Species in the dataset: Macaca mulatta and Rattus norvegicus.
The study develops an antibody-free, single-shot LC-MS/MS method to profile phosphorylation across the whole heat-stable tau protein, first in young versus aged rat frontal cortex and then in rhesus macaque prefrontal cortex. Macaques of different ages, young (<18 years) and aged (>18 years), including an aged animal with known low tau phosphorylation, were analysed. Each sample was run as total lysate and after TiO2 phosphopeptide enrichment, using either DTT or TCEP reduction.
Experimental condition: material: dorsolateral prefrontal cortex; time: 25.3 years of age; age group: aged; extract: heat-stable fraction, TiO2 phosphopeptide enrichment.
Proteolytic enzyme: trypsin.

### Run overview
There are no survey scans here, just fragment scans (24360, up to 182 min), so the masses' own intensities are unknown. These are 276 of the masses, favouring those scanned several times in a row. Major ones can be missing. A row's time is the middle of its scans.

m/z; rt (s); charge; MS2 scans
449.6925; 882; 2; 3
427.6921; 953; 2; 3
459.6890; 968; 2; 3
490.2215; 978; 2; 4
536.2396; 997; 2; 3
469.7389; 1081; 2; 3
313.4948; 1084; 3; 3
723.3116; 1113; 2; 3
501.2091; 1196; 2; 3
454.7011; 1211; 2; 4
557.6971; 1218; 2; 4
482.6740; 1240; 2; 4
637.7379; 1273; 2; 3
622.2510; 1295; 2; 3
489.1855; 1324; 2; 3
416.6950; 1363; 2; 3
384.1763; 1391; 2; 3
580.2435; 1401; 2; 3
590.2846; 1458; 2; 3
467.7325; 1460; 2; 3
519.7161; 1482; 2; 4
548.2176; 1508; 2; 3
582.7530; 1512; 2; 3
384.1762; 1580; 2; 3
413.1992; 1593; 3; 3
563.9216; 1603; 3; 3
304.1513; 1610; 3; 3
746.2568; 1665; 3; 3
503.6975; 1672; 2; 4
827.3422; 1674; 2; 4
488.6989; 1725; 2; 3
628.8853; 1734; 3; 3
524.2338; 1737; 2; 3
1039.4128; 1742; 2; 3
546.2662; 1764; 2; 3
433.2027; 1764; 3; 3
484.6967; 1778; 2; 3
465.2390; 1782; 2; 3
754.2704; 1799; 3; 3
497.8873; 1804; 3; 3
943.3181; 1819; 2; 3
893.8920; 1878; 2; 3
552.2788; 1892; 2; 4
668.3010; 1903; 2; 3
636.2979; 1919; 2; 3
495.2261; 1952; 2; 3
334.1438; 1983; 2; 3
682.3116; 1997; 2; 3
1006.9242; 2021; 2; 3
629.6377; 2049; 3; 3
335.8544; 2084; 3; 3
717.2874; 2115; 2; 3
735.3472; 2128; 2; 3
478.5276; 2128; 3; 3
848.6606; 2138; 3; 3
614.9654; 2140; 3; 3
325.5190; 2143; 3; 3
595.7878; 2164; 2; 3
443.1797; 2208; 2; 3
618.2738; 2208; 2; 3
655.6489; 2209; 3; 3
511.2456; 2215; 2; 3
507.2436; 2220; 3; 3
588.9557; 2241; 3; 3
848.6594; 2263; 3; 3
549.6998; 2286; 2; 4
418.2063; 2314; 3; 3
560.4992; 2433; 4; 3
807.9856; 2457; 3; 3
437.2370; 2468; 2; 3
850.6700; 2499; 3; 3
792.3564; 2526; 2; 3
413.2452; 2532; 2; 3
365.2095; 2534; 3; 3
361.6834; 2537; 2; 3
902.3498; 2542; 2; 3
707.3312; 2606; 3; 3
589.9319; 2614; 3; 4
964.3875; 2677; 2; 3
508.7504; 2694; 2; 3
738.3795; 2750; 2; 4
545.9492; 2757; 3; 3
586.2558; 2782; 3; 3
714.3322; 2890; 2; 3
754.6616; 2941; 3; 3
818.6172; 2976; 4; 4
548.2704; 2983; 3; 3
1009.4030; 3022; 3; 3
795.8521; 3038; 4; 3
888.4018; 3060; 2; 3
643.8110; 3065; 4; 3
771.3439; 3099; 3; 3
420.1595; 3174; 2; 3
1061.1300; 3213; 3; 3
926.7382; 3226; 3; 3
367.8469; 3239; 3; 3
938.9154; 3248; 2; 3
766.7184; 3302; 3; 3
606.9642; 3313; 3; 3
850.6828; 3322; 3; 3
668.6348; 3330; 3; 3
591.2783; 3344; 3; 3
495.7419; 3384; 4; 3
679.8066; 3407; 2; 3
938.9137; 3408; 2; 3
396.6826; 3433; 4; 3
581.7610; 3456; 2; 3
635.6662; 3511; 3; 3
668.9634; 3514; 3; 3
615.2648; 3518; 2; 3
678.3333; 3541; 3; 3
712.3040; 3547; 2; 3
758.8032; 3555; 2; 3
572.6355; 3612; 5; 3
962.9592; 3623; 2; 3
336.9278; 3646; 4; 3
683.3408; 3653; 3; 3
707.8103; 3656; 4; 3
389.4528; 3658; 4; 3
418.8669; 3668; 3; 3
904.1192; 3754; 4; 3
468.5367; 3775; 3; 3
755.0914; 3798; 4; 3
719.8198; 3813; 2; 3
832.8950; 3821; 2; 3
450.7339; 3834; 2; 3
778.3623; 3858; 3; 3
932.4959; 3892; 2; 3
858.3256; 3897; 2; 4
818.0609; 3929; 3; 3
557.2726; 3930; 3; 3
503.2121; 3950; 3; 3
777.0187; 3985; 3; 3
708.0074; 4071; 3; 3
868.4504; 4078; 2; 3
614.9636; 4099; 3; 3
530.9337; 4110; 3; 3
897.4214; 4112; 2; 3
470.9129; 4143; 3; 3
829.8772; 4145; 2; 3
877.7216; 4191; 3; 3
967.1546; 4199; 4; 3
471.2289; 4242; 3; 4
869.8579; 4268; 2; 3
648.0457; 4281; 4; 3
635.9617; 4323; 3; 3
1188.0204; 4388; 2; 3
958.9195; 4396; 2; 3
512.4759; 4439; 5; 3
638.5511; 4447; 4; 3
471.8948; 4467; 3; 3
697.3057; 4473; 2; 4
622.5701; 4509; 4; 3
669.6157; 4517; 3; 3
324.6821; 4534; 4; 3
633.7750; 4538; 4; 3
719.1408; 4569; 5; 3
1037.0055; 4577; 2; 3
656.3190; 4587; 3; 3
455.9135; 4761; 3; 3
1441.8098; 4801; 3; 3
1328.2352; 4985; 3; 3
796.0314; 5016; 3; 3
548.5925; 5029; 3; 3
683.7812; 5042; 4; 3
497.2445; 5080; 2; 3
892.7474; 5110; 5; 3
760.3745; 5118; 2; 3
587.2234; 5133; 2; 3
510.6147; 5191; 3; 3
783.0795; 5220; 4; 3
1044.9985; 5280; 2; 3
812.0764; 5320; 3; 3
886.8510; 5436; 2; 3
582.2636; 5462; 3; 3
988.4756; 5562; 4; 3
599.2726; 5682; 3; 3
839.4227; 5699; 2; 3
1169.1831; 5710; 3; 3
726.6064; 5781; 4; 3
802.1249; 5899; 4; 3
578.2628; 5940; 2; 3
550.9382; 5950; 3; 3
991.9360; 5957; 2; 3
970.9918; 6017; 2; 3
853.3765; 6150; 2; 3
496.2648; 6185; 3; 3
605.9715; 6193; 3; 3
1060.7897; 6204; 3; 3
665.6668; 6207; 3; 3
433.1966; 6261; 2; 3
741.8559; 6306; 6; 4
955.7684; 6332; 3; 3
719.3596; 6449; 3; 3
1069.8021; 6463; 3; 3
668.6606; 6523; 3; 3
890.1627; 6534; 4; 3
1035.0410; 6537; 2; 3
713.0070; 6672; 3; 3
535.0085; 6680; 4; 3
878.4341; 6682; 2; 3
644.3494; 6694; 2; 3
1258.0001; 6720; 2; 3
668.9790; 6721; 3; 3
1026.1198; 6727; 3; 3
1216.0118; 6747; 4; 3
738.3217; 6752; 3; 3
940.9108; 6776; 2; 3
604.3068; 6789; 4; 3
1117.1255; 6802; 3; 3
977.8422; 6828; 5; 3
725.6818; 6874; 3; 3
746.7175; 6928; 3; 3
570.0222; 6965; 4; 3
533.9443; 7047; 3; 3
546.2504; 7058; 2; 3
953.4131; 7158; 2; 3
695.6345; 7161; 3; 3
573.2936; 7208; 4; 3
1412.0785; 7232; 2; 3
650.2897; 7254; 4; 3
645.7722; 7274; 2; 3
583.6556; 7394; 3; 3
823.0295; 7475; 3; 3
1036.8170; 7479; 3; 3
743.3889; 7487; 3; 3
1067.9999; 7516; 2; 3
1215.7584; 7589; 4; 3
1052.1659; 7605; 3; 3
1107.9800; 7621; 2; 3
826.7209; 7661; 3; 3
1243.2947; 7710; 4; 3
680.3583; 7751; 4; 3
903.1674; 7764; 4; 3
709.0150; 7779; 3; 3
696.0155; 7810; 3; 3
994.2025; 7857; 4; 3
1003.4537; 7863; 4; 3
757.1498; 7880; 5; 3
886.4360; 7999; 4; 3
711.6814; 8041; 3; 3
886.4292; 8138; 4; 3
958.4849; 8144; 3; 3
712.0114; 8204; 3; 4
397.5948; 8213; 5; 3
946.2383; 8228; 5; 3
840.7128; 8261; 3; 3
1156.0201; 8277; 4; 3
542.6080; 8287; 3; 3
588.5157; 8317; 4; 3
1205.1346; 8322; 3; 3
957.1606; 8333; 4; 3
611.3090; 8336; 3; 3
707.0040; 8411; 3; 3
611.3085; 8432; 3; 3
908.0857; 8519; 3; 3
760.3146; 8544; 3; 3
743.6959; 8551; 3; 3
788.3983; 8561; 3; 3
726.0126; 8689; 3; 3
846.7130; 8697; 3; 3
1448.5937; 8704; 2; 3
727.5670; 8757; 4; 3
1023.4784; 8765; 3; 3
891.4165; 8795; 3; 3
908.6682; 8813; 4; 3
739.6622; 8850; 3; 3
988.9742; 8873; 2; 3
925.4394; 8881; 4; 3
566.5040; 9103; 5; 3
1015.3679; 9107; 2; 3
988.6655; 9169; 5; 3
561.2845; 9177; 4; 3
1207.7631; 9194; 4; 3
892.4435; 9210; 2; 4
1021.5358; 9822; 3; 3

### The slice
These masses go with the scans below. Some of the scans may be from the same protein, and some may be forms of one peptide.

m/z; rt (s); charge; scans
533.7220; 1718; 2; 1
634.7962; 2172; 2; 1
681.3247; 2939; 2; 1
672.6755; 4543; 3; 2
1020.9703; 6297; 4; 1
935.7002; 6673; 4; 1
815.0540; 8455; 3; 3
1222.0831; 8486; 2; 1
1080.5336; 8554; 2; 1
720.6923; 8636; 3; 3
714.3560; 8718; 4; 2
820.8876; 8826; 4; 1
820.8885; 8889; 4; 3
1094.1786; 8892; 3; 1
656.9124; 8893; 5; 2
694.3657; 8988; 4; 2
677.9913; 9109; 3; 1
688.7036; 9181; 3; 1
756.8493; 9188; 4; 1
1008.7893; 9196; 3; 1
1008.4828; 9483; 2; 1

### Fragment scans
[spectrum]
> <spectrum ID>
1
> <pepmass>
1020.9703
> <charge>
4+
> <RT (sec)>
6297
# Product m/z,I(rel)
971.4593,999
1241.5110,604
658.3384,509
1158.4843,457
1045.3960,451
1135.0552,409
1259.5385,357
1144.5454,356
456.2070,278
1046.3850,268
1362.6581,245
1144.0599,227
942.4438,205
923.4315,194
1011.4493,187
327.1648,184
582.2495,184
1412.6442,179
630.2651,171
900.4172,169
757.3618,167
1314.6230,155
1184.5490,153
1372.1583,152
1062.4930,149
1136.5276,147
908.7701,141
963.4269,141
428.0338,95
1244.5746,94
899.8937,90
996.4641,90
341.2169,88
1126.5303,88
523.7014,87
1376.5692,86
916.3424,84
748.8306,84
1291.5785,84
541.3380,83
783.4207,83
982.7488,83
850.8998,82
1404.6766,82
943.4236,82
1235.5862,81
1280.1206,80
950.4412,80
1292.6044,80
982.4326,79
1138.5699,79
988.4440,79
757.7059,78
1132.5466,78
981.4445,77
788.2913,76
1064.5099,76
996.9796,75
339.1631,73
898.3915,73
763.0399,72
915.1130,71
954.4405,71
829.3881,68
What each peak is: 327.1648 -> PSAA internal, 456.2070 -> PSAAE internal, 630.2651 -> b10^2+, 658.3384 -> y6, 748.8306 -> b13-18^2+, 757.3618 -> y19^3+, 788.2913 -> b6, 898.3915 -> y15-17^2+, 954.4405 -> b17-17^2+, 996.4641 -> parent-98^4+, 1011.4493 -> b18-18^2+, 1045.3960 -> b8, 1126.5303 -> b20-17^2+, 1135.0552 -> y20-98^2+, 1158.4843 -> b9, 1241.5110 -> b10-18, 1259.5385 -> b10, 1362.6581 -> y25-98^2+
Peptide: MEFHDQQELTPSAAEPLDTKEEESEKQS[Phospho]KPGEDLK
ID confidence: 35%
Competing matches: MEFHDQQELTPSAAEPLDTKEEES[Phospho]EKQSKPGEDLK, probability 10%; MEFHDQQELTPS[Phospho]AAEPLDTKEEESEKQSKPGEDLK, probability 10%

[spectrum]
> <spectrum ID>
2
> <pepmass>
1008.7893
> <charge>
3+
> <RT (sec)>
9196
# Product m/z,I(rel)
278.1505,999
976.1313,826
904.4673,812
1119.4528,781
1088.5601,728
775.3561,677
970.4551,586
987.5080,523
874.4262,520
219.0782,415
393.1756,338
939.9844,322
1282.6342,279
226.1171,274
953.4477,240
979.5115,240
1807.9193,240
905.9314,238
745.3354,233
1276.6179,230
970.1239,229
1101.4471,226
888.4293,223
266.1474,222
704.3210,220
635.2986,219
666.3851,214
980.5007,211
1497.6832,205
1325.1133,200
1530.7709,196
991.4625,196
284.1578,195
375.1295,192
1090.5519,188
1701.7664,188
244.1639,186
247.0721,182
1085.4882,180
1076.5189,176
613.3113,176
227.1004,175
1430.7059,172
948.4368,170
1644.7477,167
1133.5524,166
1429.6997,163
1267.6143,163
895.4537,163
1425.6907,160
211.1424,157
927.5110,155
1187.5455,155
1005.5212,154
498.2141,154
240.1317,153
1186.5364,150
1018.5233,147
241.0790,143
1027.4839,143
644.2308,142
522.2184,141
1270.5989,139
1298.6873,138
What each peak is: 219.0782 -> a2, 247.0721 -> b2, 266.1474 -> APP internal, 278.1505 -> y2, 375.1295 -> b3, 393.1756 -> y3, 522.2184 -> y4, 613.3113 -> y11-98^2+, 635.2986 -> y5, 644.2308 -> b6-18, 704.3210 -> y6-98, 775.3561 -> y7-98, 874.4262 -> y8-98, 904.4673 -> y17-98^2+, 939.9844 -> y18-98^2+, 953.4477 -> y17^2+, 976.1313 -> parent-98^3+, 987.5080 -> y9-98, 1076.5189 -> b20^2+, 1085.4882 -> y9, 1088.5601 -> y10-98, 1101.4471 -> b10-18, 1119.4528 -> b10, 1186.5364 -> y10, 1187.5455 -> y10 13C, 1267.6143 -> b24-98^2+, 1276.6179 -> y24-98^2+, 1282.6342 -> y12-98, 1325.1133 -> b25-98^2+, 1429.6997 -> y13-98, 1430.7059 -> y13-98 13C, 1497.6832 -> b14, 1644.7477 -> b15, 1701.7664 -> b16, 1807.9193 -> y17-98
Peptide: DMQGTEEEKAPPALFGHTLVAS[Phospho]LEDMK
ID confidence: 90%

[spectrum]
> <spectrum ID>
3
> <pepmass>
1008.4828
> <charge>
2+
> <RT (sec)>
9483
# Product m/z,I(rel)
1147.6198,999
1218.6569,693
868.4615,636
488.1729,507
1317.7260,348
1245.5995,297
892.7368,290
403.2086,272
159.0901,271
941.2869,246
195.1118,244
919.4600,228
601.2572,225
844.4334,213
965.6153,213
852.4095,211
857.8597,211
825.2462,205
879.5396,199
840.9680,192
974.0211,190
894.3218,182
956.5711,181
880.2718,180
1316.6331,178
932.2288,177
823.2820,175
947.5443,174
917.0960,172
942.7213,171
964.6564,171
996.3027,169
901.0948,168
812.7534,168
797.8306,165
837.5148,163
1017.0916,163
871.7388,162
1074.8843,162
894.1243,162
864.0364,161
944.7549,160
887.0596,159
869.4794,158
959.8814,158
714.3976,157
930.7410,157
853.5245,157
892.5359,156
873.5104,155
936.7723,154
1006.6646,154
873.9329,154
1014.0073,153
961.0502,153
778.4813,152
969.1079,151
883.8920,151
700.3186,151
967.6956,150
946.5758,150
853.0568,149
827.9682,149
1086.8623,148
What each peak is: 159.0901 -> imm. W, 403.2086 -> y3, 488.1729 -> b4, 601.2572 -> b5, 700.3186 -> b6, 714.3976 -> y6, 868.4615 -> y8, 1147.6198 -> y11-98, 1218.6569 -> y12-98, 1245.5995 -> y11, 1316.6331 -> y12, 1317.7260 -> y13-98
Peptide: DEWGLVAPIS[Phospho]PGPLTPMR
ID confidence: 90%

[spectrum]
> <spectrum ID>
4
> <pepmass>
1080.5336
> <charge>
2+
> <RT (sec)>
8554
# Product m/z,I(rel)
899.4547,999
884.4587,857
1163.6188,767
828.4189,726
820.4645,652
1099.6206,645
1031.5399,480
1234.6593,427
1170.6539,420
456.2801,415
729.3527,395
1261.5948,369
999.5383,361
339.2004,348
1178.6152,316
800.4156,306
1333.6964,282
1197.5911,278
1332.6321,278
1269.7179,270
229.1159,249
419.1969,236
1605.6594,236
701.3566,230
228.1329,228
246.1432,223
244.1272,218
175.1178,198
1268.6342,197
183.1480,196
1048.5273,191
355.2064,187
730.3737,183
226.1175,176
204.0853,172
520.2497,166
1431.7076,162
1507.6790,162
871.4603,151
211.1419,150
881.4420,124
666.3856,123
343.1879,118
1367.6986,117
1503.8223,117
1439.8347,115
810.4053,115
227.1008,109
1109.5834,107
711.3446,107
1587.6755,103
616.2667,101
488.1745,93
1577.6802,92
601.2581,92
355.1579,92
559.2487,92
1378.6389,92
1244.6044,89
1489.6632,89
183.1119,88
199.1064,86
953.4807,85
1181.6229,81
What each peak is: 175.1178 -> y1, 183.1480 -> PI-28 internal, 199.1064 -> TP internal, 211.1419 -> PI internal, 226.1175 -> b2-18, 227.1008 -> b2-17, 244.1272 -> b2, 355.1579 -> b3-18, 355.2064 -> y3-64, 488.1745 -> DEWG internal, 520.2497 -> y4, 559.2487 -> b4, 616.2667 -> b5, 666.3856 -> y6-64, 701.3566 -> a6, 711.3446 -> b6-18, 729.3527 -> b6, 810.4053 -> b7-18, 820.4645 -> y8-64, 828.4189 -> b7, 871.4603 -> a8, 881.4420 -> b8-18, 884.4587 -> y8, 899.4547 -> b8, 953.4807 -> y9-98, 1031.5399 -> parent-98^2+, 1048.5273 -> parent-64^2+, 1109.5834 -> b10, 1163.6188 -> y11-98, 1178.6152 -> b11-98, 1197.5911 -> y11-64, 1234.6593 -> y12-98, 1261.5948 -> y11, 1268.6342 -> y12-64, 1332.6321 -> y12, 1367.6986 -> y13-64, 1431.7076 -> y13, 1503.8223 -> y15-98
Peptide: KDEWGLVAPIS[Phospho]PGPLTPM[Oxidation]R
ID confidence: 99%

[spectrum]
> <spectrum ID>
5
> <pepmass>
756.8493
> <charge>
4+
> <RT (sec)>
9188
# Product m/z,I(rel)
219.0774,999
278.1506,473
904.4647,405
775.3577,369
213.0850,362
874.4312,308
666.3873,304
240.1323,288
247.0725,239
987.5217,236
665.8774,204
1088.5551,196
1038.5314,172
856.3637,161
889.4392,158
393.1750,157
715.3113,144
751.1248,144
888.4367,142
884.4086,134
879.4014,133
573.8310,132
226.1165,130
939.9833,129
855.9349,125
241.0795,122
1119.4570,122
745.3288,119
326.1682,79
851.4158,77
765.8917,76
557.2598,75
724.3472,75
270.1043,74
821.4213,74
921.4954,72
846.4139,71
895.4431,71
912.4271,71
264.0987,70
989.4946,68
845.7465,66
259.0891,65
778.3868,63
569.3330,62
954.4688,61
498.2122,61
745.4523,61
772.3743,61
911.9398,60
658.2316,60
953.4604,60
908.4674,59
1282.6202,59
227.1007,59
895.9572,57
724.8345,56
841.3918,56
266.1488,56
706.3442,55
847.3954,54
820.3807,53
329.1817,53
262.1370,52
Same neutral mass as scan 2, in a different charge state and at about the same time. Shared peaks include scan 2's b2, b10, y2, y3 and y17^2+.
What each peak is: 219.0774 -> a2, 241.0795 -> EE-18 internal, 247.0725 -> b2, 259.0891 -> EE internal, 266.1488 -> APP internal, 278.1506 -> y2, 329.1817 -> EKA internal, 393.1750 -> y3, 775.3577 -> y7-98, 847.3954 -> y15-18^2+, 855.9349 -> y16-98^2+, 874.4312 -> y8-98, 904.4647 -> y17-98^2+, 939.9833 -> y18-98^2+, 953.4604 -> y17^2+, 987.5217 -> y9-98, 1088.5551 -> y10-98, 1119.4570 -> b10, 1282.6202 -> y12-98
Peptide: DMQGTEEEKAPPALFGHTLVAS[Phospho]LEDMK
ID confidence: 90%

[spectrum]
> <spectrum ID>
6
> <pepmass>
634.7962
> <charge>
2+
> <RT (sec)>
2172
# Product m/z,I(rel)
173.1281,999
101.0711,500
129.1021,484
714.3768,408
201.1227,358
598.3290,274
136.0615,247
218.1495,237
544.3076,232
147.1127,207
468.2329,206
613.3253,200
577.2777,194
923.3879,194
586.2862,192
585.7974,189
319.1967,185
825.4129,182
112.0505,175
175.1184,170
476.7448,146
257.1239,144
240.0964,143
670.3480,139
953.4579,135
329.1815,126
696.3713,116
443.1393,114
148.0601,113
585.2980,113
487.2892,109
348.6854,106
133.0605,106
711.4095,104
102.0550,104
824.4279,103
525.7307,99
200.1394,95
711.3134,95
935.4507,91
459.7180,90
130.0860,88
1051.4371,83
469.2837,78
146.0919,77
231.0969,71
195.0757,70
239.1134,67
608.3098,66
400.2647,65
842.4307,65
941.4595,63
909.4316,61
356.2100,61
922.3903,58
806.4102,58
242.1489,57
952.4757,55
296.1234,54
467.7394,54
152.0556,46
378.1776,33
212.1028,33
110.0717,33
What each peak is: 101.0711 -> imm. Q, 129.1021 -> y1-18, 130.0860 -> y1-17, 147.1127 -> y1, 173.1281 -> a2, 200.1394 -> y2-18, 201.1227 -> b2, 218.1495 -> y2, 242.1489 -> LQ internal, 257.1239 -> QQ internal, 319.1967 -> y3, 329.1815 -> b3, 487.2892 -> y5, 525.7307 -> y10-18^2+, 544.3076 -> y6, 613.3253 -> y7-98, 714.3768 -> y8-98, 842.4307 -> y9-98, 923.3879 -> y9-17, 953.4579 -> b10-98, 1051.4371 -> b10
Peptide: SLQQTS[Phospho]GPATAK
ID confidence: 99%

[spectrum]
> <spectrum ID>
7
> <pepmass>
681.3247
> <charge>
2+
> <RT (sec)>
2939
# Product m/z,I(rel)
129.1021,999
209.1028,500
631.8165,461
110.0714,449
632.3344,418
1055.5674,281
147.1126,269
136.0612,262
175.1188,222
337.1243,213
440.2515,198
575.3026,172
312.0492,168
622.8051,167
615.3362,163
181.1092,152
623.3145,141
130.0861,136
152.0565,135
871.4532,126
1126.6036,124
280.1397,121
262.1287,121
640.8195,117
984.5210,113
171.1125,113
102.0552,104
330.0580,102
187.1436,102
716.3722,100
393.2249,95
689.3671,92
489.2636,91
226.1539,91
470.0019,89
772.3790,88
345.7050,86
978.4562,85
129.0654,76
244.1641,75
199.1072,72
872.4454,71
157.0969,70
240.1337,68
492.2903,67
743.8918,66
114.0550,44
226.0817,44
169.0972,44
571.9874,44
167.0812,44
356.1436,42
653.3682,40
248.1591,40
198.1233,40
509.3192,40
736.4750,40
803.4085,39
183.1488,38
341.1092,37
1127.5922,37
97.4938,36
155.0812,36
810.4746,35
What each peak is: 102.0552 -> imm. E, 110.0714 -> imm. H, 129.1021 -> y1-18, 130.0861 -> y1-17, 147.1126 -> y1, 181.1092 -> a2, 209.1028 -> b2, 248.1591 -> y2, 262.1287 -> b3-18, 280.1397 -> b3, 393.2249 -> b4, 492.2903 -> b5, 575.3026 -> y5, 632.3344 -> parent-98^2+, 689.3671 -> b7-98, 772.3790 -> y7-98, 871.4532 -> y8-98, 1055.5674 -> y10-98, 1126.6036 -> y11-98
Peptide: HAALVS[Phospho]QPETTK
ID confidence: 99%

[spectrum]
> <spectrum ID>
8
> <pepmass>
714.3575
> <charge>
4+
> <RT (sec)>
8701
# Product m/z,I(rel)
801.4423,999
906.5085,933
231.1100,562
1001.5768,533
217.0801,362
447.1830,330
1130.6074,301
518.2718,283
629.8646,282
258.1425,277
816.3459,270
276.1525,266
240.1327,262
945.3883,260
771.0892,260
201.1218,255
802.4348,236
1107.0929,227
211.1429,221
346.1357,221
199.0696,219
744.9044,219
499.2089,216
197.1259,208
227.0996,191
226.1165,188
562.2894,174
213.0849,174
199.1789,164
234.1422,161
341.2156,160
What each peak is: 199.0696 -> b2-18, 211.1429 -> PI internal, 217.0801 -> b2, 227.0996 -> EP internal, 258.1425 -> y2-18, 276.1525 -> y2, 346.1357 -> b3-18, 447.1830 -> b4-98, 499.2089 -> PSGQE internal, 518.2718 -> y4, 629.8646 -> y10^2+, 744.9044 -> y12^2+, 801.4423 -> y13^2+, 816.3459 -> b8-98, 906.5085 -> y15^2+, 945.3883 -> b9-98, 1001.5768 -> y8, 1107.0929 -> y19^2+, 1130.6074 -> y9
Peptide: DTFT[Phospho]PSGQEPILTEKELELKLEEK
ID confidence: 65%
Competing matches: DTFTPS[Phospho]GQEPILTEKELELKLEEK, probability 15%; DT[Phospho]FTPSGQEPILTEKELELKLEEK, probability 10%

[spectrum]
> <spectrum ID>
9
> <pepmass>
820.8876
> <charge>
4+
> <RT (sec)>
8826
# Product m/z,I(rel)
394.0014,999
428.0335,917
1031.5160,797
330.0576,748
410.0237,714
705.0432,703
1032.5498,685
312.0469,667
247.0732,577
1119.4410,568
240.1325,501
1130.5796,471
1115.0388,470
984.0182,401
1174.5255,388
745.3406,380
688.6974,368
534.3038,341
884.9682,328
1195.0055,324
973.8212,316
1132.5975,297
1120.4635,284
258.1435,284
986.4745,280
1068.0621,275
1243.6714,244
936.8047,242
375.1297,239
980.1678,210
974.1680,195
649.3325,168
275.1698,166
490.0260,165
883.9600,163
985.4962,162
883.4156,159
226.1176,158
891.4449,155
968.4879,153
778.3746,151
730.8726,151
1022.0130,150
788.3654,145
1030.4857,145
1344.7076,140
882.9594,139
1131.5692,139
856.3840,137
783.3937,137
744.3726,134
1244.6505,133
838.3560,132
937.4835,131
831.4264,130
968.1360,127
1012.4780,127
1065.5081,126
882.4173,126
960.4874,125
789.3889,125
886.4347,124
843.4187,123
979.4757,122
Relative to scan 5, the neutral mass is about 256.15 Da heavier. Recurring here: scan 5's b2 and b10. Moved by the same mass: that scan's y2 to 534.3038 (y4 here), y3 to 649.3325 (y5 here).
What each peak is: 247.0732 -> b2, 258.1435 -> y2-17, 275.1698 -> y2, 375.1297 -> b3, 534.3038 -> y4, 649.3325 -> y5, 778.3746 -> y6, 843.4187 -> y15-98^2+, 883.4156 -> y15-18^2+, 891.4449 -> y7, 960.4874 -> y8-98, 984.0182 -> y18-98^2+, 1031.5160 -> y9-98, 1032.5498 -> y19-98^2+, 1068.0621 -> y20-98^2+, 1119.4410 -> b10, 1130.5796 -> y10-98, 1243.6714 -> y11-98, 1344.7076 -> y12-98
Peptide: DMQGTEEEKAPPALFGHTLVAS[Phospho]LEDMKQK
ID confidence: 99%

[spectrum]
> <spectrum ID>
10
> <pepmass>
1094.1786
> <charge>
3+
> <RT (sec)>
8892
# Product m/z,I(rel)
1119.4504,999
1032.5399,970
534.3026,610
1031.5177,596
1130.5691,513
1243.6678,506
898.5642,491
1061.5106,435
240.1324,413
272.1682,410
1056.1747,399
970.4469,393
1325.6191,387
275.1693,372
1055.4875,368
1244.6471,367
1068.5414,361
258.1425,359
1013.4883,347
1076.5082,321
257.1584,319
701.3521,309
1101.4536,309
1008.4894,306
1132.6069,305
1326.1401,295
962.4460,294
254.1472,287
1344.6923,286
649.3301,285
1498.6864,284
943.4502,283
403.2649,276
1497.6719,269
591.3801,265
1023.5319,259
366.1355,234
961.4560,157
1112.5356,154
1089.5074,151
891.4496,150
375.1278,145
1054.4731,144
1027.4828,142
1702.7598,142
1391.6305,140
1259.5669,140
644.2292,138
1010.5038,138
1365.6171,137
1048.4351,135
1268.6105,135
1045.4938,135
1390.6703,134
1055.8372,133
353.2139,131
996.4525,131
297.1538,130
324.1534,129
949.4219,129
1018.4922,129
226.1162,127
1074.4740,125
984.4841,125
The same neutral mass as scan 9, in a different charge state. Shared peaks include that scan's b3, b10, y2, y4, y5 and y7.
What each peak is: 257.1584 -> y2-18, 258.1425 -> y2-17, 275.1693 -> y2, 375.1278 -> b3, 403.2649 -> y3, 534.3026 -> y4, 644.2292 -> b6-18, 649.3301 -> y5, 891.4496 -> y7, 961.4560 -> b18-18^2+, 970.4469 -> b18^2+, 984.4841 -> y17^2+, 1018.4922 -> b19-17^2+, 1031.5177 -> y9-98, 1032.5399 -> y19-98^2+, 1048.4351 -> b9, 1061.5106 -> parent-98^3+, 1076.5082 -> b20^2+, 1101.4536 -> b10-18, 1119.4504 -> b10, 1130.5691 -> y10-98, 1243.6678 -> y11-98, 1344.6923 -> y12-98, 1365.6171 -> b25-17^2+, 1390.6703 -> b26-98^2+, 1497.6719 -> b14, 1498.6864 -> b14 13C
Peptide: DMQGTEEEKAPPALFGHTLVAS[Phospho]LEDMKQK
ID confidence: 90%

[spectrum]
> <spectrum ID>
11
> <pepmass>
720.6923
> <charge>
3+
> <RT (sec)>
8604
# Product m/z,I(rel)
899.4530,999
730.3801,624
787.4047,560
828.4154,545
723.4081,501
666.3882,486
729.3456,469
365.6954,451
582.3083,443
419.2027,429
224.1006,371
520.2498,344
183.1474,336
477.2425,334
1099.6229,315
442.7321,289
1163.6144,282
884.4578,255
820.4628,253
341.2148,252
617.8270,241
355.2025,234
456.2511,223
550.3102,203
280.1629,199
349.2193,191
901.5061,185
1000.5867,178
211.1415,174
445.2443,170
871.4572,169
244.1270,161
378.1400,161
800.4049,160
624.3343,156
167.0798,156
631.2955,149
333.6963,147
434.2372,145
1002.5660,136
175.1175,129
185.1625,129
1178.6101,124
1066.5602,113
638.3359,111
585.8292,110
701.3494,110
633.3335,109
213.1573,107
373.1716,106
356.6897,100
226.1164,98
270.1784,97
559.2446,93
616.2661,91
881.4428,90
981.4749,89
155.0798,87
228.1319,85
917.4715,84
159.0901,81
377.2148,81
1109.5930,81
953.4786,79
The same neutral mass as scan 4, in a different charge state. Shared peaks include scan 4's b5, b6, b7, b8, b10, y1, y4 and y8.
What each peak is: 155.0798 -> PG internal, 159.0901 -> imm. W, 175.1175 -> y1, 183.1474 -> PI-28 internal, 185.1625 -> LV-28 internal, 211.1415 -> PI internal, 213.1573 -> LV internal, 226.1164 -> b2-18, 244.1270 -> b2, 270.1784 -> GLV internal, 333.6963 -> y6-64^2+, 341.2148 -> GLVA internal, 355.2025 -> y3-64, 356.6897 -> y6-18^2+, 365.6954 -> y6^2+, 373.1716 -> b3, 378.1400 -> PIS[Phospho] internal, 419.2027 -> y3, 442.7321 -> y8^2+, 456.2511 -> y4-64, 477.2425 -> y9-98^2+, 520.2498 -> y4, 559.2446 -> b4, 582.3083 -> y11-98^2+, 616.2661 -> b5, 617.8270 -> y12-98^2+, 631.2955 -> y11^2+, 633.3335 -> y5, 638.3359 -> b12-98^2+, 666.3882 -> y6-64, 701.3494 -> a6, 723.4081 -> y7-64, 729.3456 -> b6, 730.3801 -> y6, 787.4047 -> y7, 820.4628 -> y8-64, 828.4154 -> b7, 871.4572 -> a8, 881.4428 -> b8-18, 884.4578 -> y8, 899.4530 -> b8, 953.4786 -> y9-98, 1066.5602 -> y10-98, 1109.5930 -> b10, 1163.6144 -> y11-98, 1178.6101 -> b11-98
Peptide: KDEWGLVAPIS[Phospho]PGPLTPM[Oxidation]R
ID confidence: 99%

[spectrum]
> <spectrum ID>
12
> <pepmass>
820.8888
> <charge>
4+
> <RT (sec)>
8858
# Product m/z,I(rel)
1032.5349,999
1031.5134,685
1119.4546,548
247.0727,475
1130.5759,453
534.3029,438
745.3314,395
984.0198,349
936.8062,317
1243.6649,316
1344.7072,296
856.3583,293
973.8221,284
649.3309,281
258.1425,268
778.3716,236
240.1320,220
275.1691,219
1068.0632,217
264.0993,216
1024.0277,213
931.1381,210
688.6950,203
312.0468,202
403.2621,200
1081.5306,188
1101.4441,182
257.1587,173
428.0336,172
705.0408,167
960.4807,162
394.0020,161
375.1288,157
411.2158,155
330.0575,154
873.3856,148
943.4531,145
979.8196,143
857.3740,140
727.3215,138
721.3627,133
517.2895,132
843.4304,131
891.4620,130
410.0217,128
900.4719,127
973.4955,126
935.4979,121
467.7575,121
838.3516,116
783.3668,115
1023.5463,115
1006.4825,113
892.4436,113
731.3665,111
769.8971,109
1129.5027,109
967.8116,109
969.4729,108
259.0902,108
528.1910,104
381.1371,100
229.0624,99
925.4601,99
Same precursor as scan 9. Shared peaks include that scan's b2, b3, b10, y2, y4, y5, y6 and y7.
What each peak is: 229.0624 -> b2-18, 247.0727 -> b2, 257.1587 -> y2-18, 258.1425 -> y2-17, 259.0902 -> EE internal, 275.1691 -> y2, 375.1288 -> b3, 403.2621 -> y3, 534.3029 -> y4, 649.3309 -> y5, 721.3627 -> y19^3+, 769.8971 -> y14-98^2+, 778.3716 -> y6, 843.4304 -> y15-98^2+, 891.4620 -> y7, 935.4979 -> y17-98^2+, 960.4807 -> y8-98, 969.4729 -> y26^3+, 984.0198 -> y18-98^2+, 1031.5134 -> y9-98, 1032.5349 -> y19-98^2+, 1068.0632 -> y20-98^2+, 1081.5306 -> y19^2+, 1101.4441 -> b10-18, 1119.4546 -> b10, 1129.5027 -> y9, 1130.5759 -> y10-98, 1243.6649 -> y11-98, 1344.7072 -> y12-98
Peptide: DMQGTEEEKAPPALFGHTLVAS[Phospho]LEDMKQK
ID confidence: 99%

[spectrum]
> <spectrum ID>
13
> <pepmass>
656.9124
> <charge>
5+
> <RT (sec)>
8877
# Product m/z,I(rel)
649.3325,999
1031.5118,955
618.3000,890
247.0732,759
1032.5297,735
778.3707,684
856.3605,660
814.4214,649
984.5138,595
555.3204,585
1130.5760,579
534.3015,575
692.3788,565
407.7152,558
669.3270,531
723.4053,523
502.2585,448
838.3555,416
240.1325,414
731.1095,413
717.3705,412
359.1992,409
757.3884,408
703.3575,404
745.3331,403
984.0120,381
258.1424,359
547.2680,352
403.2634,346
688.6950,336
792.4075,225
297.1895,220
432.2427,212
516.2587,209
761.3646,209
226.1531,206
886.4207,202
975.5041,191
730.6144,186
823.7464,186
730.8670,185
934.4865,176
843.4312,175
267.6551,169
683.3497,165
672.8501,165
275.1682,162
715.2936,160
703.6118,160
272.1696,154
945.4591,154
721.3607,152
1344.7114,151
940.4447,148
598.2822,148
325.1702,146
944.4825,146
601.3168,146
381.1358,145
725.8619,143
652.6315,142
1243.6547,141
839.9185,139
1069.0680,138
The same neutral mass as scan 12, in a different charge state and at about the same time. Shared peaks include that scan's b2, y2, y3, y4, y5, y6 and y19^3+.
What each peak is: 247.0732 -> b2, 258.1424 -> y2-17, 267.6551 -> y4^2+, 275.1682 -> y2, 297.1895 -> KAP internal, 325.1702 -> y5^2+, 403.2634 -> y3, 516.2587 -> y9-98^2+, 534.3015 -> y4, 649.3325 -> y5, 672.8501 -> y12-98^2+, 721.3607 -> y19^3+, 778.3707 -> y6, 843.4312 -> y15-98^2+, 940.4447 -> y16-17^2+, 984.0120 -> y18-98^2+, 984.5138 -> y18-98^2+ 13C, 1031.5118 -> y9-98, 1032.5297 -> y19-98^2+, 1130.5760 -> y10-98, 1243.6547 -> y11-98, 1344.7114 -> y12-98
Peptide: DMQGTEEEKAPPALFGHTLVAS[Phospho]LEDMKQK
ID confidence: 90%

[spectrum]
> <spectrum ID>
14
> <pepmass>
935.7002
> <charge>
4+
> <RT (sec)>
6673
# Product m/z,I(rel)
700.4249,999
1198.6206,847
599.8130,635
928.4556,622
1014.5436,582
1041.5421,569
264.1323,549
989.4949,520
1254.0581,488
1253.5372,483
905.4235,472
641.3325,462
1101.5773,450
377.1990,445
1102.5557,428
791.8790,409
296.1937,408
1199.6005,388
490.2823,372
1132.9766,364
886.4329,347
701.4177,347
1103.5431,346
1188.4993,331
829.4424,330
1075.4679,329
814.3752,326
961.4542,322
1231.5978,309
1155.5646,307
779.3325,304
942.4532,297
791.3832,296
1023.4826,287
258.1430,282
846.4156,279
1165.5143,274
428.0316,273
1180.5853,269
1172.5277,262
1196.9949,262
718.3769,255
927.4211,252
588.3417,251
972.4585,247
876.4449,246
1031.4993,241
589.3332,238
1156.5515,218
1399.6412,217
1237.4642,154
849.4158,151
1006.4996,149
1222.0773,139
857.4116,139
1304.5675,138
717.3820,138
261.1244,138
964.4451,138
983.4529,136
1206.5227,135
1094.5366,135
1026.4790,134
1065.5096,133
What each peak is: 258.1430 -> y2-18, 377.1990 -> y3, 490.2823 -> y4, 599.8130 -> y11^2+, 641.3325 -> y12-98^2+, 700.4249 -> y6, 814.3752 -> y14^2+, 857.4116 -> b7, 927.4211 -> y16-17^2+, 928.4556 -> b8, 961.4542 -> y25^3+, 1014.5436 -> y9, 1041.5421 -> b9, 1101.5773 -> y10, 1155.5646 -> b10, 1180.5853 -> b20^2+, 1198.6206 -> y11, 1222.0773 -> b21-98^2+
Peptide: VLEEEKEAINQETVQQKDTFT[Phospho]PSGQEPILTEK at M+1
ID confidence: 45%
Competing matches: VLEEEKEAIN[Deamidated]QETVQQKDTFT[Phospho]PSGQEPILTEK, probability 25%

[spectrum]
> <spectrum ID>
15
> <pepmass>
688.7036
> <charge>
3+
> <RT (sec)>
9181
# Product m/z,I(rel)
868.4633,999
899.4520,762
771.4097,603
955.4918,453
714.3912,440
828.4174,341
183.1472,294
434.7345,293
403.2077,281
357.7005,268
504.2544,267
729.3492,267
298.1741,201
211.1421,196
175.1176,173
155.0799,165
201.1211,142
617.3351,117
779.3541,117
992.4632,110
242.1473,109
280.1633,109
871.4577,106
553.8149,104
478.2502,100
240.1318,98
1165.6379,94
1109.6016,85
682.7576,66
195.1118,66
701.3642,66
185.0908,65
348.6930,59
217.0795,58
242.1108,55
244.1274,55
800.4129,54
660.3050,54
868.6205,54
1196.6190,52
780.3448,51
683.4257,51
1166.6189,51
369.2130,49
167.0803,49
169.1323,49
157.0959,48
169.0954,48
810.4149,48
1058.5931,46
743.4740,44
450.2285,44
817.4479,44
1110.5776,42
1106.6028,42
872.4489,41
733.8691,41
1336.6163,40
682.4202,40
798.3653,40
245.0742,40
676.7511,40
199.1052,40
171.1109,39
Relative to scan 3, the neutral mass is about 48.14 Da heavier. Shared peaks include that scan's y3, y6 and y8.
What each peak is: 155.0799 -> PG internal, 157.0959 -> SP-28 internal, 167.0803 -> SP-18 internal, 169.0954 -> AP internal, 171.1109 -> GL internal, 175.1176 -> y1, 183.1472 -> PI-28 internal, 185.0908 -> SP internal, 199.1052 -> TP internal, 201.1211 -> IS internal, 211.1421 -> PI internal, 217.0795 -> DE-28 internal, 242.1108 -> SPG internal, 244.1274 -> b2, 245.0742 -> DE internal, 280.1633 -> PIS-18 internal, 298.1741 -> PIS internal, 348.6930 -> y6-18^2+, 357.7005 -> y6^2+, 403.2077 -> y3, 434.7345 -> y8^2+, 450.2285 -> b8^2+, 478.2502 -> y9^2+, 504.2544 -> y4, 617.3351 -> y5, 714.3912 -> y6, 729.3492 -> b6, 771.4097 -> y7, 828.4174 -> b7, 868.4633 -> y8, 871.4577 -> b17-17^2+, 899.4520 -> b8, 955.4918 -> y9, 1165.6379 -> y11, 1196.6190 -> b11
Peptide: KDEWGLVAPISPGPLTPMR
ID confidence: 99%

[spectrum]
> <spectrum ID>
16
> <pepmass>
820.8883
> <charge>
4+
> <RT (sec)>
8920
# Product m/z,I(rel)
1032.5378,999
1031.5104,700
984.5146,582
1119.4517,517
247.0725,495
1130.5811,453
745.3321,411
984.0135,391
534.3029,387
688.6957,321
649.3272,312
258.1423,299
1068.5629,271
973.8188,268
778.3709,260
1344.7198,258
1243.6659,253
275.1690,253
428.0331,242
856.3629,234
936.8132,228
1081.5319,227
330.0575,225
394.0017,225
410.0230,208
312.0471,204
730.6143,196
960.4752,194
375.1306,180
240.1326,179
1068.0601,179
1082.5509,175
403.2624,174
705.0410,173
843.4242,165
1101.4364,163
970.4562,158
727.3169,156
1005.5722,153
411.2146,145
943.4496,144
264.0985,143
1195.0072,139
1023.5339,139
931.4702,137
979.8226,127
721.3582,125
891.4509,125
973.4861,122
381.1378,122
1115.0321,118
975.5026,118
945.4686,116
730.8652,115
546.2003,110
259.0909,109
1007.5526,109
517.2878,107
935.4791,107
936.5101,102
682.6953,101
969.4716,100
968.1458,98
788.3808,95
Same neutral mass as scan 13, in a different charge state. The peaks in common include scan 13's b2, y2, y3, y4, y5, y6 and y19^3+.
What each peak is: 247.0725 -> b2, 258.1423 -> y2-17, 259.0909 -> EE internal, 275.1690 -> y2, 375.1306 -> b3, 403.2624 -> y3, 534.3029 -> y4, 649.3272 -> y5, 721.3582 -> y19^3+, 778.3709 -> y6, 843.4242 -> y15-98^2+, 891.4509 -> y7, 935.4791 -> y17-98^2+, 960.4752 -> y8-98, 969.4716 -> y26^3+, 984.0135 -> y18-98^2+, 984.5146 -> y18-98^2+ 13C, 1031.5104 -> y9-98, 1032.5378 -> y19-98^2+, 1068.0601 -> y20-98^2+, 1068.5629 -> y20-98^2+ 13C, 1081.5319 -> y19^2+, 1101.4364 -> b10-18, 1119.4517 -> b10, 1130.5811 -> y10-98, 1243.6659 -> y11-98, 1344.7198 -> y12-98
Peptide: DMQGTEEEKAPPALFGHTLVAS[Phospho]LEDMKQK
ID confidence: 99%

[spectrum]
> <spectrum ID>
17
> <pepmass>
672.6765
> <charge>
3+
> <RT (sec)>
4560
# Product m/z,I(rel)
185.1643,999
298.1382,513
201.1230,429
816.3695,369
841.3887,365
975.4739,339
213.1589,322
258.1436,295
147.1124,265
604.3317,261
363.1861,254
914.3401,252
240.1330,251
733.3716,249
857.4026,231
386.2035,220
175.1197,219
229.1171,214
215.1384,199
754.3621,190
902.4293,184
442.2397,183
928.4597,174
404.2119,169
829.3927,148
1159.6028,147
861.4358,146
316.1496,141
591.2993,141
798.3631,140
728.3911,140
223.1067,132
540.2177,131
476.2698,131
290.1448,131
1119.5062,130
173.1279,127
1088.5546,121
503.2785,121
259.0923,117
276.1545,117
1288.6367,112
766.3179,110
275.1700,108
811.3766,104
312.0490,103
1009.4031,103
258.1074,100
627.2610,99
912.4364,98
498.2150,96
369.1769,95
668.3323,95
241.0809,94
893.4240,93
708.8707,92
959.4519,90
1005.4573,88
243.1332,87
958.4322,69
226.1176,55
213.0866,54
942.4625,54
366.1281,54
What each peak is: 147.1124 -> y1, 185.1643 -> a2, 213.1589 -> b2, 258.1436 -> y2-18, 276.1545 -> y2, 386.2035 -> y3-18, 404.2119 -> y3, 503.2785 -> y4, 604.3317 -> y5, 708.8707 -> y12^2+, 728.3911 -> b6, 733.3716 -> y6, 829.3927 -> y14-17^2+, 861.4358 -> y7, 893.4240 -> y15-18^2+, 902.4293 -> y15^2+, 928.4597 -> b8, 958.4322 -> y8-17, 975.4739 -> y8, 1088.5546 -> y9, 1159.6028 -> y10, 1288.6367 -> y11
Peptide: VLEEEKEAINQETVQQ[Deamidated]K
ID confidence: 50%
Competing matches: VLEEEKEAINQETVQ[Deamidated]QK, probability 50%

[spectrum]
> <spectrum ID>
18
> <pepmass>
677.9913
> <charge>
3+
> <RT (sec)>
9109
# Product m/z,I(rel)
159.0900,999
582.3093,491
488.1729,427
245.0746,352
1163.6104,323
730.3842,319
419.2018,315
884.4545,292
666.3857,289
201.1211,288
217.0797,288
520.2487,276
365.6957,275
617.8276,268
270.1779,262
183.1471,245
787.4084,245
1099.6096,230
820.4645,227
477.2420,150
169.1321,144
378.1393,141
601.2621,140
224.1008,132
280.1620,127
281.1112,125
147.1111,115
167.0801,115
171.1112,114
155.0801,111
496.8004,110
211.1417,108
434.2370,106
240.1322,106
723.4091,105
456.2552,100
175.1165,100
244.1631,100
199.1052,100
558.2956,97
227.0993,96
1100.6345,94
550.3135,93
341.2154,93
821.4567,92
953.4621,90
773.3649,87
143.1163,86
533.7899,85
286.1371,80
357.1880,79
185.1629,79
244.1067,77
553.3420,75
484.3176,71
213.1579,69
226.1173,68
Against scan 3, the neutral mass is about 16.00 Da heavier. Recurring here: that scan's b4 and b5. Moved by the same mass: that scan's y3 to 419.2018, y6 to 730.3842, y8 to 884.4545.
What each peak is: 143.1163 -> GL-28 internal, 155.0801 -> PG internal, 159.0900 -> imm. W, 171.1112 -> GL internal, 175.1165 -> y1, 183.1471 -> PI-28 internal, 185.1629 -> LV-28 internal, 199.1052 -> TP internal, 211.1417 -> PI internal, 213.1579 -> LV internal, 217.0797 -> a2, 244.1067 -> WG internal, 245.0746 -> b2, 270.1779 -> GLV internal, 341.2154 -> GLVA internal, 357.1880 -> y6-17^2+, 365.6957 -> y6^2+, 378.1393 -> PIS[Phospho] internal, 419.2018 -> y3, 456.2552 -> y4-64, 477.2420 -> y9-98^2+, 488.1729 -> b4, 520.2487 -> y4, 533.7899 -> y10-98^2+, 582.3093 -> y11-98^2+, 601.2621 -> b5, 617.8276 -> y12-98^2+, 666.3857 -> y6-64, 723.4091 -> y7-64, 730.3842 -> y6, 787.4084 -> y7, 820.4645 -> y8-64, 884.4545 -> y8, 1163.6104 -> y11-98
Peptide: DEWGLVAPIS[Phospho]PGPLTPM[Oxidation]R
ID confidence: 99%

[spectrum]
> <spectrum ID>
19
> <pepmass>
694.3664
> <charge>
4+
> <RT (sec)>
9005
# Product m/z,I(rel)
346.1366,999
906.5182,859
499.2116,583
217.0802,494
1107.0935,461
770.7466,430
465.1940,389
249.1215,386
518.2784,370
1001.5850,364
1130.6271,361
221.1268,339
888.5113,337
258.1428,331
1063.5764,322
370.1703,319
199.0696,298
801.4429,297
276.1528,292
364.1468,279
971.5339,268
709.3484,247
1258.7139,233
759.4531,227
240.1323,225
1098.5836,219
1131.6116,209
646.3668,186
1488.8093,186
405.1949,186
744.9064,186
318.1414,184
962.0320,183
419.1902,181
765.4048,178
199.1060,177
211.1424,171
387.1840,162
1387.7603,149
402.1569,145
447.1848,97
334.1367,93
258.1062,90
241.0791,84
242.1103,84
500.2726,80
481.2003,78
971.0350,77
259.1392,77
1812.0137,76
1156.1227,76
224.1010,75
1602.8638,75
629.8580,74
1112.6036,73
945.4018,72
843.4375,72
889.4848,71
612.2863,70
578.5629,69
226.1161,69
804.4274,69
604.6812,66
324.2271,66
What each peak is: 199.0696 -> b2-18, 199.1060 -> TP internal, 211.1424 -> PI internal, 217.0802 -> b2, 221.1268 -> TF-28 internal, 224.1010 -> PSG-18 internal, 242.1103 -> PSG internal, 249.1215 -> TF internal, 258.1062 -> QE internal, 258.1428 -> y2-18, 276.1528 -> y2, 324.2271 -> PIL internal, 346.1366 -> b3-18, 364.1468 -> b3, 370.1703 -> PSGQ internal, 387.1840 -> y3-18, 402.1569 -> SGQE internal, 405.1949 -> y3, 447.1848 -> b4-18, 465.1940 -> b4, 499.2116 -> PSGQE internal, 500.2726 -> y4-18, 518.2784 -> y4, 604.6812 -> y15^3+, 629.8580 -> y10^2+, 646.3668 -> y5, 744.9064 -> y12^2+, 759.4531 -> y6, 770.7466 -> y20^3+, 801.4429 -> y13^2+, 804.4274 -> y21^3+, 906.5182 -> y15^2+, 945.4018 -> b9-18, 962.0320 -> y16-18^2+, 971.0350 -> y16^2+, 1001.5850 -> y8, 1063.5764 -> y18^2+, 1098.5836 -> y19-17^2+, 1107.0935 -> y19^2+, 1112.6036 -> y9-18, 1130.6271 -> y9, 1258.7139 -> y10, 1387.7603 -> y11, 1488.8093 -> y12, 1812.0137 -> y15
Peptide: DTFTPSGQEPILTEKELELKLEEK
ID confidence: 99%

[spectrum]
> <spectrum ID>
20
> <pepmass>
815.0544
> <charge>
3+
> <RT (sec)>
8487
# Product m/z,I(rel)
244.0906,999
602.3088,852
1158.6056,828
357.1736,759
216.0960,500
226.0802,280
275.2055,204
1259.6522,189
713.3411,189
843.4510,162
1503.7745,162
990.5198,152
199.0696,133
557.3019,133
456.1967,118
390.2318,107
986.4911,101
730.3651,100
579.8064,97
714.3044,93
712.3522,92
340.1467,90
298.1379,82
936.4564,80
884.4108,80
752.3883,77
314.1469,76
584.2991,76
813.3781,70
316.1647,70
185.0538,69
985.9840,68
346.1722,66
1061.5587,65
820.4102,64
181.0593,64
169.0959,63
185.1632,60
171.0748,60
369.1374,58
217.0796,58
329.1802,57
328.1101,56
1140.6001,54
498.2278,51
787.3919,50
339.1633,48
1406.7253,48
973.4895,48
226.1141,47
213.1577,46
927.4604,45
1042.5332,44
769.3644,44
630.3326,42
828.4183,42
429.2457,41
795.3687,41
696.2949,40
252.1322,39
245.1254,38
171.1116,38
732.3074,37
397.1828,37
What each peak is: 169.0959 -> PA internal, 185.1632 -> IV-28 internal, 199.0696 -> TD-18 internal, 213.1577 -> IV internal, 216.0960 -> a2, 217.0796 -> TD internal, 226.0802 -> b2-18, 244.0906 -> b2, 245.1254 -> PF internal, 275.2055 -> y2, 316.1647 -> PAF internal, 328.1101 -> PDD internal, 329.1802 -> a3, 339.1633 -> b3-18, 340.1467 -> b3-17, 346.1722 -> PFT internal, 357.1736 -> b3, 390.2318 -> y3, 429.2457 -> PAFL internal, 557.3019 -> PAFLQ internal, 579.8064 -> y10^2+, 584.2991 -> y5-18, 602.3088 -> y5, 630.3326 -> y11^2+, 712.3522 -> y6-18, 713.3411 -> y6-17, 730.3651 -> y6, 752.3883 -> y13^2+, 843.4510 -> y7, 973.4895 -> y8-17, 990.5198 -> y8, 1061.5587 -> y9, 1140.6001 -> y10-18, 1158.6056 -> y10, 1259.6522 -> y11, 1406.7253 -> y12, 1503.7745 -> y13
Peptide: NEIVTDTS[Phospho]PFTPAFLQPDDKK
ID confidence: 80%
Competing matches: NEIVT[Phospho]DTSPFTPAFLQPDDKK, probability 10%; NEIVTDT[Phospho]SPFTPAFLQPDDKK, probability 10%

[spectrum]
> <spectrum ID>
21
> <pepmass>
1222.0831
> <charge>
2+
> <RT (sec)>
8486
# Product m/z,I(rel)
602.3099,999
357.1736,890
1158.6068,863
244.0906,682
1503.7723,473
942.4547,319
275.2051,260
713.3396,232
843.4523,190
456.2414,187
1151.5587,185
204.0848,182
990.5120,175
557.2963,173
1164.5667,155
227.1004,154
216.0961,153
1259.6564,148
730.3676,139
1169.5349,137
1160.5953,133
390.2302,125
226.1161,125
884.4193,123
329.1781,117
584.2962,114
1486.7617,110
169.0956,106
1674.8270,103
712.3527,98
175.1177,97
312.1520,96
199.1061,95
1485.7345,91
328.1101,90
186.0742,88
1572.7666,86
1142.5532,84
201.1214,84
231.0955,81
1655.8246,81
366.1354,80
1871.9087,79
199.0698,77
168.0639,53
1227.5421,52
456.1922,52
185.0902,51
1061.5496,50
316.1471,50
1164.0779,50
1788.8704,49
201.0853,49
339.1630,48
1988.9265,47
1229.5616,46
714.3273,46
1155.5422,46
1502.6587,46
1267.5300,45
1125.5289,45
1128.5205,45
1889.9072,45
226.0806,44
What each peak is: 169.0956 -> PA internal, 199.1061 -> TP internal, 201.1214 -> VT internal, 216.0961 -> a2, 226.0806 -> b2-18, 226.1161 -> QP internal, 244.0906 -> b2, 275.2051 -> y2, 316.1471 -> VTD internal, 328.1101 -> PDD internal, 329.1781 -> a3, 339.1630 -> b3-18, 357.1736 -> b3, 390.2302 -> y3, 456.2414 -> b4, 584.2962 -> y5-18, 602.3099 -> y5, 712.3527 -> y6-18, 713.3396 -> y6-17, 730.3676 -> y6, 843.4523 -> y7, 990.5120 -> y8, 1061.5496 -> y9, 1158.6068 -> y10, 1259.6564 -> y11, 1503.7723 -> y13, 1788.8704 -> y16-98, 1889.9072 -> y17-98
Peptide: NEIVTDTS[Phospho]PFTPAFLQPDDKK
ID confidence: 75%
Competing matches: NEIVTDT[Phospho]SPFTPAFLQPDDKK, probability 5%; NEIVT[Phospho]DTSPFTPAFLQPDDKK, probability 5%

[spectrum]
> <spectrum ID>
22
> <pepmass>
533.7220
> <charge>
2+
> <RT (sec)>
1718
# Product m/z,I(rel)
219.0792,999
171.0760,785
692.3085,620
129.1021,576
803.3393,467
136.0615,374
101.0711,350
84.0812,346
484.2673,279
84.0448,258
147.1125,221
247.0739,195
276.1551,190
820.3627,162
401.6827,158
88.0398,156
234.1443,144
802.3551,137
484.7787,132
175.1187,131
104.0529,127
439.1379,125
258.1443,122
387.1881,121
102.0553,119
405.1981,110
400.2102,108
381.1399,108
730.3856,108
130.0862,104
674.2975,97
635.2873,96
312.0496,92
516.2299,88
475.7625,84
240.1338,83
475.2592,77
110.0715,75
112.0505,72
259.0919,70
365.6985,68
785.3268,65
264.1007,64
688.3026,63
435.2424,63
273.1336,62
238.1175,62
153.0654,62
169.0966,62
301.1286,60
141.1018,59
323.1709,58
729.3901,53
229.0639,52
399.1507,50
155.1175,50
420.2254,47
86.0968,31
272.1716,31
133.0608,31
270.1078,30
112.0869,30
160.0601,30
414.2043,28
What each peak is: 84.0448 -> imm. E-18, 84.0812 -> imm. K-17, 88.0398 -> a1, 101.0711 -> imm. Q, 102.0553 -> imm. E, 104.0529 -> imm. M, 129.1021 -> y1-18, 130.0862 -> y1-17, 147.1125 -> y1, 219.0792 -> a2, 229.0639 -> b2-18, 247.0739 -> b2, 258.1443 -> y2-18, 259.0919 -> EE internal, 276.1551 -> y2, 387.1881 -> y3-18, 401.6827 -> y7-18^2+, 405.1981 -> y3, 516.2299 -> y4-18, 635.2873 -> y5, 674.2975 -> y6-18, 692.3085 -> y6, 802.3551 -> y7-18, 803.3393 -> y7-17, 820.3627 -> y7
Peptide: DMQGTEEEK
ID confidence: 99%

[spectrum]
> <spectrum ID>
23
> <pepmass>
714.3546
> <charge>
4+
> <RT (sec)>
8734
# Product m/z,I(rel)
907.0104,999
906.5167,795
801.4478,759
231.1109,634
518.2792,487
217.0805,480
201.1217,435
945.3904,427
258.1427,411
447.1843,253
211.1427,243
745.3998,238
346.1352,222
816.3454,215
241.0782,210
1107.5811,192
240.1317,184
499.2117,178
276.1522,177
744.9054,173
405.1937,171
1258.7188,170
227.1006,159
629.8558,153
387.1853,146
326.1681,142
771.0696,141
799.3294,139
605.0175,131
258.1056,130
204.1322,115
Compared with scan 19, the neutral mass is about 79.95 Da heavier. Recurring here: that scan's y2, y3, y4, y10, y10^2+, y12^2+, y13^2+ and y15^2+.
What each peak is: 211.1427 -> PI internal, 217.0805 -> b2, 227.1006 -> EP internal, 258.1056 -> QE internal, 258.1427 -> y2-18, 276.1522 -> y2, 346.1352 -> b3-18, 387.1853 -> y3-18, 405.1937 -> y3, 447.1843 -> b4-98, 499.2117 -> PSGQE internal, 518.2792 -> y4, 629.8558 -> y10^2+, 744.9054 -> y12^2+, 801.4478 -> y13^2+, 816.3454 -> b8-98, 906.5167 -> y15^2+, 907.0104 -> y15^2+ 13C, 945.3904 -> b9-98, 1258.7188 -> y10
Peptide: DTFT[Phospho]PSGQEPILTEKELELKLEEK
ID confidence: 65%
Competing matches: DTFTPS[Phospho]GQEPILTEKELELKLEEK, probability 20%

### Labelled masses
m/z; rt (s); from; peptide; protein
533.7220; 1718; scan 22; DMQGTEEEK; Microtubule-associated protein (G7N8T0)
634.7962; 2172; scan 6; SLQQTS[Phospho]GPATAK; Microtubule-associated protein (G7N8T0)
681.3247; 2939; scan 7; HAALVS[Phospho]QPETTK; Microtubule-associated protein (G7N8T0)
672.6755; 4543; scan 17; VLEEEKEAINQETVQQ[Deamidated]K (site uncertain); Microtubule-associated protein (G7N8T0)
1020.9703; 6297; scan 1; MEFHDQQELTPSAAEPLDTKEEESEKQS[Phospho]KPGEDLK (only a guess); Microtubule-associated protein (G7N8T0), if the peptide is right
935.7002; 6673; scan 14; VLEEEKEAINQETVQQKDTFT[Phospho]PSGQEPILTEK at M+1 (only a guess); Microtubule-associated protein (G7N8T0), if the peptide is right
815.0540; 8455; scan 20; NEIVTDTS[Phospho]PFTPAFLQPDDKK (site uncertain); Microtubule-associated protein (G7N8T0)
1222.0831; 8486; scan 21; NEIVTDTS[Phospho]PFTPAFLQPDDKK (site uncertain); Microtubule-associated protein (G7N8T0)
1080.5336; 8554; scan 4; KDEWGLVAPIS[Phospho]PGPLTPM[Oxidation]R; Microtubule-associated protein (G7N8T0)
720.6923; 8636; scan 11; KDEWGLVAPIS[Phospho]PGPLTPM[Oxidation]R; Microtubule-associated protein (G7N8T0)
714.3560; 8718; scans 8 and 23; DTFT[Phospho]PSGQEPILTEKELELKLEEK (site uncertain); Microtubule-associated protein (G7N8T0)
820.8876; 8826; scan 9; DMQGTEEEKAPPALFGHTLVAS[Phospho]LEDMKQK; Microtubule-associated protein (G7N8T0)
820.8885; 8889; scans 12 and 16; DMQGTEEEKAPPALFGHTLVAS[Phospho]LEDMKQK; Microtubule-associated protein (G7N8T0)
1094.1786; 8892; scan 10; DMQGTEEEKAPPALFGHTLVAS[Phospho]LEDMKQK; Microtubule-associated protein (G7N8T0)
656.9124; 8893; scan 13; DMQGTEEEKAPPALFGHTLVAS[Phospho]LEDMKQK; Microtubule-associated protein (G7N8T0)
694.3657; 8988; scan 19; DTFTPSGQEPILTEKELELKLEEK; Microtubule-associated protein (G7N8T0)
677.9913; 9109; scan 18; DEWGLVAPIS[Phospho]PGPLTPM[Oxidation]R; Microtubule-associated protein (G7N8T0)
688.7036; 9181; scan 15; KDEWGLVAPISPGPLTPMR; Microtubule-associated protein (G7N8T0)
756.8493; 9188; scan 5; DMQGTEEEKAPPALFGHTLVAS[Phospho]LEDMK; Microtubule-associated protein (G7N8T0)
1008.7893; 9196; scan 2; DMQGTEEEKAPPALFGHTLVAS[Phospho]LEDMK; Microtubule-associated protein (G7N8T0)
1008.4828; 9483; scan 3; DEWGLVAPIS[Phospho]PGPLTPMR; Microtubule-associated protein (G7N8T0)

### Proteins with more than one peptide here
- Scans 2, 3, 4, 5, 6, 7, 8, 9, 10, 11, 12, 13, 15, 16, 17, 18, 19, 20, 21, 22 and 23: 10 peptides of Microtubule-associated protein (EGK_04746, G7N8T0). These scans cover residues 194-205, 212-240, 275-293, 331-363 and 407-447 of its 1827 residues. Scans 1 and 14 may belong here too.